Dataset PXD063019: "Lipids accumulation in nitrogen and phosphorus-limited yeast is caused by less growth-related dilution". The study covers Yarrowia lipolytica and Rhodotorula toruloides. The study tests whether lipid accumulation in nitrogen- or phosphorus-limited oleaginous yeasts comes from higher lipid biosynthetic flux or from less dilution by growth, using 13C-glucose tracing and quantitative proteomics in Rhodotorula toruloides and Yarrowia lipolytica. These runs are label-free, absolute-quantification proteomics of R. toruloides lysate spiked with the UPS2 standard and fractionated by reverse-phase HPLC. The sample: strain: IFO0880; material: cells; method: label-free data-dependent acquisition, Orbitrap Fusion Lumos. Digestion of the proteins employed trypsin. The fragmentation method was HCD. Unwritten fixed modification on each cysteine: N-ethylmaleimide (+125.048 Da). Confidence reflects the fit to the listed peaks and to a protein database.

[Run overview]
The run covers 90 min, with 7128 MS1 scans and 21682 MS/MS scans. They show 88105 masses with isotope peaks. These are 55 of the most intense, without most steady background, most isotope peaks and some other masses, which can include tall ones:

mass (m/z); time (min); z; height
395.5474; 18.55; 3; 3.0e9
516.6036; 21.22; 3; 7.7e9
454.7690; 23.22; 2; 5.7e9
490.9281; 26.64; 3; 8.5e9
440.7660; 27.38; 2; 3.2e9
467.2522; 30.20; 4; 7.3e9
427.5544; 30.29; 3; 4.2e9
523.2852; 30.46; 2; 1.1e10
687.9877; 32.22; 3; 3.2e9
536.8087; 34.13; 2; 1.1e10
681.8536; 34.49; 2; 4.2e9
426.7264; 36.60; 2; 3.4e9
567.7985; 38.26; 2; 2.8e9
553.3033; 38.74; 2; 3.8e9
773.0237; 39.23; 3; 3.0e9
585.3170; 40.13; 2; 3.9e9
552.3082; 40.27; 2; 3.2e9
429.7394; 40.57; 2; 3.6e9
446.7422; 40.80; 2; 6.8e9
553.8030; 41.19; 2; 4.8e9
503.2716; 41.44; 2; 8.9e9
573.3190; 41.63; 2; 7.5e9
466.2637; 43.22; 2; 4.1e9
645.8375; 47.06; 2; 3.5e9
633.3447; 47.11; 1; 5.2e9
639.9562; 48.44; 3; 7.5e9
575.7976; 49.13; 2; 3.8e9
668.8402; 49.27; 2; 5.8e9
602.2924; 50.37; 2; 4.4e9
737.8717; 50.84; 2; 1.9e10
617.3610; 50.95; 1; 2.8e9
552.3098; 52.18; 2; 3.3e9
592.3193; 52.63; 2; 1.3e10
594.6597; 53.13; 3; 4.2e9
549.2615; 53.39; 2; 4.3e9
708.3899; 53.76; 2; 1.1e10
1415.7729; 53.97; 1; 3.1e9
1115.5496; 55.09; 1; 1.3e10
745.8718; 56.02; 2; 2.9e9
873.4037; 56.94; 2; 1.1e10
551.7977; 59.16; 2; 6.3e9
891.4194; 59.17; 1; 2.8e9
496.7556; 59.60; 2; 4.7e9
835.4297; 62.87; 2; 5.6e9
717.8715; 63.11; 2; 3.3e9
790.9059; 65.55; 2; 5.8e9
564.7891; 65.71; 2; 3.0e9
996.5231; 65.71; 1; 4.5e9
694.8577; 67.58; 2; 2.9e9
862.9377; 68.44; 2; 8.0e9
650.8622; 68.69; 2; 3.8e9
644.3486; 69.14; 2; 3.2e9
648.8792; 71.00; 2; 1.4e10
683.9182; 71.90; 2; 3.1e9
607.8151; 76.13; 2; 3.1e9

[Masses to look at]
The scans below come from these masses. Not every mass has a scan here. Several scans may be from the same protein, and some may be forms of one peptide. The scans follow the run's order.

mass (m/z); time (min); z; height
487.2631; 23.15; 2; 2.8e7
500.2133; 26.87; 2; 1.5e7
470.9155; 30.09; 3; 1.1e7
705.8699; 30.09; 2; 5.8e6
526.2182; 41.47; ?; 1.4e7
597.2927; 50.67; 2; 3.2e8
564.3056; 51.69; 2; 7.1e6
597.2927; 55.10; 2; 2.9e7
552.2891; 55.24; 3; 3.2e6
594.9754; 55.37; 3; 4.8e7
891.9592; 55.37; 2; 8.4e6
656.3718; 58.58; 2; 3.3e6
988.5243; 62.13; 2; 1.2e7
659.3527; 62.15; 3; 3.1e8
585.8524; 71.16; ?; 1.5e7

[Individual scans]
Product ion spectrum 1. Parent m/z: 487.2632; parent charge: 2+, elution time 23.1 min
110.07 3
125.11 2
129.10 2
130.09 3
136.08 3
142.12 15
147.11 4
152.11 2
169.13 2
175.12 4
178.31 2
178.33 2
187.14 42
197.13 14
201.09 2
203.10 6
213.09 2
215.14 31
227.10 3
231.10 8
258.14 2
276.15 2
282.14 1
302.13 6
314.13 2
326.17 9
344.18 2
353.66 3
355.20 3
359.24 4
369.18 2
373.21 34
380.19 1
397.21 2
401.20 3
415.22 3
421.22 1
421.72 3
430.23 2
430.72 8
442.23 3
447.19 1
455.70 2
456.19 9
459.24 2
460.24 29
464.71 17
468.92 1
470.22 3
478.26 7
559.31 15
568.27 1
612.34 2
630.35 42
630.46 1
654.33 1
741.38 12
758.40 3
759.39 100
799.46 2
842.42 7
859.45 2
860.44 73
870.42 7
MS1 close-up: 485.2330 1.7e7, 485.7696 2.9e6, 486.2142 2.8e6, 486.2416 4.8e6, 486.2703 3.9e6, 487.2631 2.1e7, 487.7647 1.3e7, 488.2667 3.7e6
Peak labels:
| m/z | ion |
|---|---|
| 147.11 | y1 |
| 276.15 | y2 |
| 373.21 | y3 |
| 460.24 | y4 |
| 559.31 | y5 |
| 630.35 | y6 |
| 759.39 | y7 |
| 380.19 | y7 2+ |
| 860.44 | y8 |
| 430.72 | y8 2+ |
| 215.14 | b2 |
| 344.18 | b3 |
| 415.22 | b4 |
| 129.10 | y1-H2O |
| 130.09 | y1-NH3 |
| 258.14 | y2-H2O |
| 355.20 | y3-H2O |
| 442.23 | y4-H2O |
| 612.34 | y6-H2O |
| 741.38 | y7-H2O |
| 842.42 | y8-H2O |
| 421.72 | y8-H2O 2+ |
| 197.13 | b2-H2O |
| 326.17 | b3-H2O |
| 187.14 | a2 |
| 478.26 | precursor-H2O 2+ |
| 201.09 | int(EA) |
| 203.10 | int(TE-CO) |
| 213.09 | int(TE-H2O) |
| 227.10 | int(PE) |
| 231.10 | int(TE) |
| 302.13 | int(TEA) |
| 314.13 | int(SPE) |
| 401.20 | int(TEAV) |
Candidates:
1) ITEAVSPEK (secure)
Source protein: C-1-tetrahydrofolate synthase, cytoplasmic (AAT19DRAFT_15366, A0A2T0A717)

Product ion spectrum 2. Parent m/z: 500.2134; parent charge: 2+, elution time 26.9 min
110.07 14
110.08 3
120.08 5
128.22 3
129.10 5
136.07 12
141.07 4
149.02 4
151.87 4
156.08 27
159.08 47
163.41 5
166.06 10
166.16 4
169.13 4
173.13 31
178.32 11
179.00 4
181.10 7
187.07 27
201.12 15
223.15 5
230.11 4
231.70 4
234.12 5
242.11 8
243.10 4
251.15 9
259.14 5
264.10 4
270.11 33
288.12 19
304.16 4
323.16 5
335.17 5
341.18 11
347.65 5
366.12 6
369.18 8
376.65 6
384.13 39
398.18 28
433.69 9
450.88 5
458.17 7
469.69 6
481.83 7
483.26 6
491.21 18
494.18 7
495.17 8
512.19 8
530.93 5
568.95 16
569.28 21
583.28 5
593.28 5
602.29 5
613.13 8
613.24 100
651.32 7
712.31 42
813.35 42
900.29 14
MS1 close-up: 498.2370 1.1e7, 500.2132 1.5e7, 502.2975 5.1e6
Peak labels:
| m/z | ion |
|---|---|
| 156.08 | y1 |
| 384.13 | y2 |
| 613.24 | y4 |
| 712.31 | y5 |
| 813.35 | y6 |
| 187.07 | b2 |
| 288.12 | b3 |
| 366.12 | y2-H2O |
| 494.18 | y3-H2O |
| 495.17 | y3-NH3 |
| 347.65 | y5-H2O 2+ |
| 398.18 | y6-H2O 2+ |
| 433.69 | y7-H2O 2+ |
| 270.11 | b3-H2O |
| 369.18 | b4-H2O |
| 159.08 | a2 |
| 491.21 | precursor-H2O 2+ |
| 173.13 | int(TV-CO) |
| 201.12 | int(TV) |
| 230.11 | int(TQ) |
| 458.17 | int(TQC) |
| 110.07 | imm. H |
Candidates:
1) DATVTQCH (secure)
Source protein: C-1-tetrahydrofolate synthase, cytoplasmic (AAT19DRAFT_15366, A0A2T0A717)

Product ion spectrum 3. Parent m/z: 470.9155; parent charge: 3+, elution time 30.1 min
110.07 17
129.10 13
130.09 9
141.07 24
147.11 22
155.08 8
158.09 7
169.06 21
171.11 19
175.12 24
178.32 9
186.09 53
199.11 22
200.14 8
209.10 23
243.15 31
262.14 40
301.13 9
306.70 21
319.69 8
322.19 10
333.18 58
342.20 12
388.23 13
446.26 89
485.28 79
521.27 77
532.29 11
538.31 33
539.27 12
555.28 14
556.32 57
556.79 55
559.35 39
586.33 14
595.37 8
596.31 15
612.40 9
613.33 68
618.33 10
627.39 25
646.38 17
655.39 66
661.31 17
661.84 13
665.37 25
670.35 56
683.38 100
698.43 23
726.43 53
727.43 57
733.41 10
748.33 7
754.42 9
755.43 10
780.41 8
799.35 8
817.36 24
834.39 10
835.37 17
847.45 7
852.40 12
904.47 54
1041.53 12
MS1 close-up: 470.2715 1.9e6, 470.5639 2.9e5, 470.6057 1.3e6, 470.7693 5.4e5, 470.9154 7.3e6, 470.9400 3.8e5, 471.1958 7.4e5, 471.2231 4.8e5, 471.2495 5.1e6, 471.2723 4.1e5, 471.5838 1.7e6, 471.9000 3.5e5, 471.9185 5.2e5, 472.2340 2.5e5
Peak labels:
| m/z | ion |
|---|---|
| 147.11 | y1 |
| 262.14 | y2 |
| 333.18 | y3 |
| 446.26 | y4 |
| 559.35 | y5 |
| 646.38 | y6 |
| 733.41 | y7 |
| 847.45 | y8 |
| 904.47 | y9 |
| 1041.53 | y10 |
| 521.27 | y10 2+ |
| 556.79 | y11 2+ |
| 613.33 | y12 2+ |
| 670.35 | y13 2+ |
| 186.09 | b2 |
| 852.40 | b9 |
| 129.10 | y1-H2O |
| 130.09 | y1-NH3 |
| 661.84 | y13-NH3 2+ |
| 169.06 | b2-NH3 |
| 661.31 | b7-NH3 |
| 748.33 | b8-NH3 |
| 834.39 | b9-H2O |
| 835.37 | b9-NH3 |
| 158.09 | a2 |
| 209.10 | int(AH) |
| 322.19 | int(IAH) |
| 110.07 | imm. H |
Candidates:
1) ANIAHGNSSILADK (secure)
Source protein: C-1-tetrahydrofolate synthase, cytoplasmic (AAT19DRAFT_15366, A0A2T0A717)

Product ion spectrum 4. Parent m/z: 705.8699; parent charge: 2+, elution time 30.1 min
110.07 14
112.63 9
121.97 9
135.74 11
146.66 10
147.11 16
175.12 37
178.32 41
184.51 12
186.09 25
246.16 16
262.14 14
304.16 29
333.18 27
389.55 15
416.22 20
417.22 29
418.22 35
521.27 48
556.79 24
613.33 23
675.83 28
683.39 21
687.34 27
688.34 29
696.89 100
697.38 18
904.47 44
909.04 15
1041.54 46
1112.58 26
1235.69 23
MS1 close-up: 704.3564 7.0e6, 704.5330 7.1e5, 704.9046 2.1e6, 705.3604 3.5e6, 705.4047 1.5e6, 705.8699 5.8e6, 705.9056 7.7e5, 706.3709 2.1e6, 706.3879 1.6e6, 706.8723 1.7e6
Same neutral mass as scan 3, at another charge and at about the same time. The peaks in common include scan 3's y1, y2, y3, y9, y10, y10 2+, y11 2+ and y12 2+.
Peak labels:
| m/z | ion |
|---|---|
| 147.11 | y1 |
| 262.14 | y2 |
| 333.18 | y3 |
| 904.47 | y9 |
| 1041.54 | y10 |
| 521.27 | y10 2+ |
| 1112.58 | y11 |
| 556.79 | y11 2+ |
| 613.33 | y12 2+ |
| 186.09 | b2 |
| 110.07 | imm. H |
Candidates:
1) ANIAHGNSSILADK (secure)
Source protein: C-1-tetrahydrofolate synthase, cytoplasmic (AAT19DRAFT_15366, A0A2T0A717)

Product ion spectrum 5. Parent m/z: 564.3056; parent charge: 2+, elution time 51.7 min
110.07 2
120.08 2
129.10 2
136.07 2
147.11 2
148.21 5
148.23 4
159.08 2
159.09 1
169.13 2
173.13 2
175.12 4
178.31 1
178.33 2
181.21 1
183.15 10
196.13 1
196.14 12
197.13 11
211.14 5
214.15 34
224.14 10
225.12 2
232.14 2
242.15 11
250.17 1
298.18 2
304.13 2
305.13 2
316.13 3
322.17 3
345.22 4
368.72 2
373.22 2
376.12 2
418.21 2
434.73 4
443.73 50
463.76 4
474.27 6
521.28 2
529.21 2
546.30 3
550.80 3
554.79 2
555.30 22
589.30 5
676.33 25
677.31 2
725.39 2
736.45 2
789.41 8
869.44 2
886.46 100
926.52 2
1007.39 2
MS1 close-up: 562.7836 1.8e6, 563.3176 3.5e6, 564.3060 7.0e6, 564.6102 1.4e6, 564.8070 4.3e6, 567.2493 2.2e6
Peak labels:
| m/z | ion |
|---|---|
| 175.12 | y1 |
| 232.14 | y2 |
| 345.22 | y3 |
| 474.27 | y4 |
| 589.30 | y5 |
| 676.33 | y6 |
| 789.41 | y7 |
| 886.46 | y8 |
| 443.73 | y8 2+ |
| 242.15 | b2 |
| 869.44 | y8-NH3 |
| 434.73 | y8-H2O 2+ |
| 224.14 | b2-H2O |
| 225.12 | b2-NH3 |
| 322.17 | b3-NH3 |
| 214.15 | a2 |
| 555.30 | precursor-H2O 2+ |
| 183.15 | int(LP-CO) |
| 211.14 | int(LP) |
| 298.18 | int(PLS) |
Candidates:
1) QLPLSDEIGR (secure)
Source protein: C-1-tetrahydrofolate synthase, cytoplasmic (AAT19DRAFT_15366, A0A2T0A717)

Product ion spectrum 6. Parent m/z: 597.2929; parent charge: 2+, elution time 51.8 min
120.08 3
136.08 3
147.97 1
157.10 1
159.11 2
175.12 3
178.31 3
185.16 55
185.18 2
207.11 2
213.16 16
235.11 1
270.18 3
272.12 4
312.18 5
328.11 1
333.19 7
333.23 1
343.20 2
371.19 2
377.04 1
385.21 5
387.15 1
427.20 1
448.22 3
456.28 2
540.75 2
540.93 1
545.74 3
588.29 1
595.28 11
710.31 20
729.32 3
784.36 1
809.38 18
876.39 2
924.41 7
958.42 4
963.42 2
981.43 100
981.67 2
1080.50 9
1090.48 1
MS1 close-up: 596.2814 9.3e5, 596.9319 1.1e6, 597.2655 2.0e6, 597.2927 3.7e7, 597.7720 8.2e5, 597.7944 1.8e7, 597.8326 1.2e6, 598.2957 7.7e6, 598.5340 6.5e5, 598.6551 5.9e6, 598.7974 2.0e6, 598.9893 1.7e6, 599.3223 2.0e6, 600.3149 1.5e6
Peak labels:
| m/z | ion |
|---|---|
| 175.12 | y1 |
| 333.19 | y3 |
| 448.22 | y4 |
| 595.28 | y5 |
| 710.31 | y6 |
| 809.38 | y7 |
| 924.41 | y8 |
| 981.43 | y9 |
| 1080.50 | y10 |
| 540.75 | y10 2+ |
| 213.16 | b2 |
| 270.18 | b3 |
| 385.21 | b4 |
| 963.42 | y9-H2O |
| 185.16 | a2 |
| 588.29 | precursor-H2O 2+ |
| 157.10 | int(VG) |
| 272.12 | int(VGD) |
| 371.19 | int(VGDV) |
| 387.15 | int(GDVD) |
| 120.08 | imm. F |
Candidates:
1) LVGDVDFDSAR (secure)
Source protein: C-1-tetrahydrofolate synthase, cytoplasmic (AAT19DRAFT_15366, A0A2T0A717)

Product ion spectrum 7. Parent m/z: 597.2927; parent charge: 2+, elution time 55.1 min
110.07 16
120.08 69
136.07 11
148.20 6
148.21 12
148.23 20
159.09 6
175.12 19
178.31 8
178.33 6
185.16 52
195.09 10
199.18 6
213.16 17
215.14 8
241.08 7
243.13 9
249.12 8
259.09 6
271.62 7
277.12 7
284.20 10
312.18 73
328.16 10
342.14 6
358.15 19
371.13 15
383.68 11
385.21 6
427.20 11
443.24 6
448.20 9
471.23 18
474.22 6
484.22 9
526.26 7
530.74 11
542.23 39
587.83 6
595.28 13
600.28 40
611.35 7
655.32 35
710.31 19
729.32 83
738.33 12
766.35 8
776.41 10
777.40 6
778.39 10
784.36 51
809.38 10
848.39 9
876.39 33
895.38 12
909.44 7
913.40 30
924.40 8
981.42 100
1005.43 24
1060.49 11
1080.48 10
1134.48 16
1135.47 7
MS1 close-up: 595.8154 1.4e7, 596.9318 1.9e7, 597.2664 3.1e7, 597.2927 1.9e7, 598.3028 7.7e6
The same precursor as scan 6, but 3 min later. The peaks in common include that scan's b2, b4, y1, y5, y6, y7, y8 and y9.
Peak labels:
| m/z | ion |
|---|---|
| 175.12 | y1 |
| 595.28 | y5 |
| 710.31 | y6 |
| 809.38 | y7 |
| 924.40 | y8 |
| 981.42 | y9 |
| 213.16 | b2 |
| 385.21 | b4 |
| 185.16 | a2 |
| 120.08 | imm. F |
Candidates:
1) LVGDVDFDSAR (secure)
Source protein: C-1-tetrahydrofolate synthase, cytoplasmic (AAT19DRAFT_15366, A0A2T0A717)

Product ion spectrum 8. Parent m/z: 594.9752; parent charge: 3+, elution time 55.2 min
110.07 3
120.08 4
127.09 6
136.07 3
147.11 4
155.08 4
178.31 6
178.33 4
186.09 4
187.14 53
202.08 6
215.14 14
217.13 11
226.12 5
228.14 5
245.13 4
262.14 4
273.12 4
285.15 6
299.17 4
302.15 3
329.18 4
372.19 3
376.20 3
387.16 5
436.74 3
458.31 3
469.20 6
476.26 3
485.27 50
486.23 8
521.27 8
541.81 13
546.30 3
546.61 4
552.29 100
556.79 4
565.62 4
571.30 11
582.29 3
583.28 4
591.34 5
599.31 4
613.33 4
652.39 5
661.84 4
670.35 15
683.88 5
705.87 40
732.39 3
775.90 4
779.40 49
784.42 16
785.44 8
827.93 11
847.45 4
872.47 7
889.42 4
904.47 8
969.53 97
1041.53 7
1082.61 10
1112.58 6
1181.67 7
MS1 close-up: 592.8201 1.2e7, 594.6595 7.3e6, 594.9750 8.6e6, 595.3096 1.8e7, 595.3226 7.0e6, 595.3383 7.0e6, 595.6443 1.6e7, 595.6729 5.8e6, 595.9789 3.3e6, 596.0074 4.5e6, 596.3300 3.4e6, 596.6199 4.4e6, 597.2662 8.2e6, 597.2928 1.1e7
Against scan 4, the neutral mass is about 372.18 Da heavier. The peaks in common include scan 4's y1, y2, y9, y10, y10 2+, y11, y11 2+ and y12 2+.
Peak labels:
| m/z | ion |
|---|---|
| 147.11 | y1 |
| 262.14 | y2 |
| 847.45 | y8 |
| 904.47 | y9 |
| 1041.53 | y10 |
| 521.27 | y10 2+ |
| 1112.58 | y11 |
| 556.79 | y11 2+ |
| 613.33 | y12 2+ |
| 670.35 | y13 2+ |
| 705.87 | y14 2+ |
| 779.40 | y15 2+ |
| 827.93 | y16 2+ |
| 552.29 | y16 3+ |
| 571.30 | y17 3+ |
| 226.12 | b3 |
| 661.84 | y13-NH3 2+ |
| 299.17 | int(ANI) |
| 302.15 | int(GPF) |
| 110.07 | imm. H |
| 120.08 | imm. F |
Candidates:
1) AGPFANIAHGNSSILADK (secure)
Source protein: C-1-tetrahydrofolate synthase, cytoplasmic (AAT19DRAFT_15366, A0A2T0A717)

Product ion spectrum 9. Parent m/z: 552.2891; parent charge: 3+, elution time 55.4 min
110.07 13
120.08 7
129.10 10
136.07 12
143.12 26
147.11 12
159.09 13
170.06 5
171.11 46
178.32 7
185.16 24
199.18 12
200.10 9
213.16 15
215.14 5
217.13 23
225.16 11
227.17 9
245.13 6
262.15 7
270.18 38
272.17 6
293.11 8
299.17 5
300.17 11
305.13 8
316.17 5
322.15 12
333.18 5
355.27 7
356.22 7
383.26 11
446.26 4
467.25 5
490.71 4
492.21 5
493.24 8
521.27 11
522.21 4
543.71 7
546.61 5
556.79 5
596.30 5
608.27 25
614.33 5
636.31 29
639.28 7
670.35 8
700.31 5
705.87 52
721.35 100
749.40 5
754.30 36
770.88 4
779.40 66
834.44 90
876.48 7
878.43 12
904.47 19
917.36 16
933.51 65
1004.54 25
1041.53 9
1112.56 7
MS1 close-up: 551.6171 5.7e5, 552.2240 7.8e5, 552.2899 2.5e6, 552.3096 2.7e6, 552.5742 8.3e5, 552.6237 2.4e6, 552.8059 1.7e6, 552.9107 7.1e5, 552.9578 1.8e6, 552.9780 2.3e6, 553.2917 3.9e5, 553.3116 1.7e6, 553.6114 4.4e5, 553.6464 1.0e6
Against scan 8, this peptide measures about 128.06 Da lighter. The peaks in common include scan 8's y9, y10, y10 2+, y11, y11 2+, y13 2+, y14 2+ and y15 2+.
Peak labels:
| m/z | ion |
|---|---|
| 147.11 | y1 |
| 333.18 | y3 |
| 446.26 | y4 |
| 904.47 | y9 |
| 1041.53 | y10 |
| 521.27 | y10 2+ |
| 1112.56 | y11 |
| 556.79 | y11 2+ |
| 670.35 | y13 2+ |
| 705.87 | y14 2+ |
| 779.40 | y15 2+ |
| 245.13 | b2 |
| 316.17 | b3 |
| 614.33 | b6 |
| 129.10 | y1-H2O |
| 596.30 | b12-H2O 2+ |
| 217.13 | a2 |
| 546.61 | precursor-NH3 3+ |
| 299.17 | int(ANI) |
| 110.07 | imm. H |
| 120.08 | imm. F |
Candidates:
1) PFANIAHGNSSILADK (secure)
Source protein: C-1-tetrahydrofolate synthase, cytoplasmic (AAT19DRAFT_15366, A0A2T0A717)

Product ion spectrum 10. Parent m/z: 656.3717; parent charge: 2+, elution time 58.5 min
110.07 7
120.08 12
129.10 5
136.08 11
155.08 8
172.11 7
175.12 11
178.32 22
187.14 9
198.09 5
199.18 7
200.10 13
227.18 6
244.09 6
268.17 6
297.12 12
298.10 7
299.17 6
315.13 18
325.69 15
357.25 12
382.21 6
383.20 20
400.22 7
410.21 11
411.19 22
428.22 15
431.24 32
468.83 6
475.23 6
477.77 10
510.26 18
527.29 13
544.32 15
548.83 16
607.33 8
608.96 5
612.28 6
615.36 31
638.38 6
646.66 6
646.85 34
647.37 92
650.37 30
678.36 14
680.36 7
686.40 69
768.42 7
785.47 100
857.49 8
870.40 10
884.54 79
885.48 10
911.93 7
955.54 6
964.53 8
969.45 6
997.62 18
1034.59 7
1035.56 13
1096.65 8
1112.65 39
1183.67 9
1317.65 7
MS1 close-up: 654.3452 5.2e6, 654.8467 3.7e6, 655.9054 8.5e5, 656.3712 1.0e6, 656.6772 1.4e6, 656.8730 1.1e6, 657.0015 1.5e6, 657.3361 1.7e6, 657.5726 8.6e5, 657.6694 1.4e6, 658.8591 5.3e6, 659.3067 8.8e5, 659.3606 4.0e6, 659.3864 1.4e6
Peak labels:
| m/z | ion |
|---|---|
| 175.12 | y1 |
| 431.24 | y4 |
| 544.32 | y5 |
| 615.36 | y6 |
| 686.40 | y7 |
| 785.47 | y8 |
| 884.54 | y9 |
| 997.62 | y10 |
| 1112.65 | y11 |
| 200.10 | b2 |
| 315.13 | b3 |
| 428.22 | b4 |
| 527.29 | b5 |
| 297.12 | b3-H2O |
| 298.10 | b3-NH3 |
| 410.21 | b4-H2O |
| 411.19 | b4-NH3 |
| 510.26 | b5-NH3 |
| 680.36 | b7-NH3 |
| 172.11 | a2 |
| 400.22 | a4 |
| 647.37 | precursor-H2O 2+ |
Candidates:
1) QADIVVAAIGQAR (secure)
Source protein: C-1-tetrahydrofolate synthase, cytoplasmic (AAT19DRAFT_15366, A0A2T0A717)

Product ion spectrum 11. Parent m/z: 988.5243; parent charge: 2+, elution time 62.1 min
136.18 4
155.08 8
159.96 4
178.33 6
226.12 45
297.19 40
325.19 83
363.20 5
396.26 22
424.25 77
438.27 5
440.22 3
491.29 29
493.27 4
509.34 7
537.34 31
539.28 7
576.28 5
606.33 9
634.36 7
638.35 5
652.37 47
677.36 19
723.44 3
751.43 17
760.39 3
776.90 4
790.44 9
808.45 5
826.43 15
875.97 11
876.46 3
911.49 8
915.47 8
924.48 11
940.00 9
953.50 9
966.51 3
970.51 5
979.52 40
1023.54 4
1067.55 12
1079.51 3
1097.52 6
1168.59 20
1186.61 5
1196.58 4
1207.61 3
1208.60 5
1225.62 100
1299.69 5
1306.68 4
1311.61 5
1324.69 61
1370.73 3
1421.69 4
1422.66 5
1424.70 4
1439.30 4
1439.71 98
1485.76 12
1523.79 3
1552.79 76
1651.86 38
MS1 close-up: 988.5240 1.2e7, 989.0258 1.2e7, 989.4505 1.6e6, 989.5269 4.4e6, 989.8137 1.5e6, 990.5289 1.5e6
Peak labels:
| m/z | ion |
|---|---|
| 491.29 | y4 |
| 677.36 | y6 |
| 790.44 | y7 |
| 953.50 | y8 |
| 1067.55 | y9 |
| 1168.59 | y10 |
| 1225.62 | y11 |
| 1324.69 | y12 |
| 1439.71 | y13 |
| 1552.79 | y14 |
| 776.90 | y14 2+ |
| 1651.86 | y15 |
| 826.43 | y15 2+ |
| 875.97 | y16 2+ |
| 911.49 | y17 2+ |
| 940.00 | y18 2+ |
| 155.08 | b2 |
| 226.12 | b3 |
| 325.19 | b4 |
| 424.25 | b5 |
| 537.34 | b6 |
| 652.37 | b7 |
| 751.43 | b8 |
| 808.45 | b9 |
| 1023.54 | b11 |
| 1186.61 | b12 |
| 1299.69 | b13 |
| 1370.73 | b14 |
| 1485.76 | b15 |
| 915.47 | b18 2+ |
| 1207.61 | y11-H2O |
| 1208.60 | y11-NH3 |
| 1306.68 | y12-H2O |
| 1421.69 | y13-H2O |
| 634.36 | b7-H2O |
| 297.19 | a4 |
| 396.26 | a5 |
| 509.34 | a6 |
| 723.44 | a8 |
| 979.52 | precursor-H2O 2+ |
Candidates:
1) PGAVVIDVGTNYIADSTRK (secure)
Source protein: C-1-tetrahydrofolate synthase, cytoplasmic (AAT19DRAFT_15366, A0A2T0A717)

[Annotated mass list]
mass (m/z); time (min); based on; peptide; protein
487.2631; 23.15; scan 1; ITEAVSPEK; C-1-tetrahydrofolate synthase, cytoplasmic (A0A2T0A717)
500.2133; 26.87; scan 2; DATVTQCH; C-1-tetrahydrofolate synthase, cytoplasmic (A0A2T0A717)
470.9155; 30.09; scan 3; ANIAHGNSSILADK; C-1-tetrahydrofolate synthase, cytoplasmic (A0A2T0A717)
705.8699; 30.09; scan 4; ANIAHGNSSILADK; C-1-tetrahydrofolate synthase, cytoplasmic (A0A2T0A717)
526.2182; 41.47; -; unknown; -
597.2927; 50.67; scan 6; LVGDVDFDSAR; C-1-tetrahydrofolate synthase, cytoplasmic (A0A2T0A717)
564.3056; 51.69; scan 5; QLPLSDEIGR; C-1-tetrahydrofolate synthase, cytoplasmic (A0A2T0A717)
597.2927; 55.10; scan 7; LVGDVDFDSAR; C-1-tetrahydrofolate synthase, cytoplasmic (A0A2T0A717)
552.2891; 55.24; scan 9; PFANIAHGNSSILADK; C-1-tetrahydrofolate synthase, cytoplasmic (A0A2T0A717)
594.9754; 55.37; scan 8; AGPFANIAHGNSSILADK; C-1-tetrahydrofolate synthase, cytoplasmic (A0A2T0A717)
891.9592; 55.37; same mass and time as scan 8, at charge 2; AGPFANIAHGNSSILADK; C-1-tetrahydrofolate synthase, cytoplasmic (A0A2T0A717)
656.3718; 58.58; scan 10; QADIVVAAIGQAR; C-1-tetrahydrofolate synthase, cytoplasmic (A0A2T0A717)
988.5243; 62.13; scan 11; PGAVVIDVGTNYIADSTRK; C-1-tetrahydrofolate synthase, cytoplasmic (A0A2T0A717)
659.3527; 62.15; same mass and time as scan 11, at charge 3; PGAVVIDVGTNYIADSTRK; C-1-tetrahydrofolate synthase, cytoplasmic (A0A2T0A717)
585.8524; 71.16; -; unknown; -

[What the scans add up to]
- Scans 1, 2, 3, 4, 5, 6, 7, 8, 9, 10 and 11: 9 peptides of C-1-tetrahydrofolate synthase, cytoplasmic (AAT19DRAFT_15366, A0A2T0A717). These scans cover residues 169-178, 184-192, 259-266, 278-290, 299-317, 322-332 and 704-721 of its 1010 residues.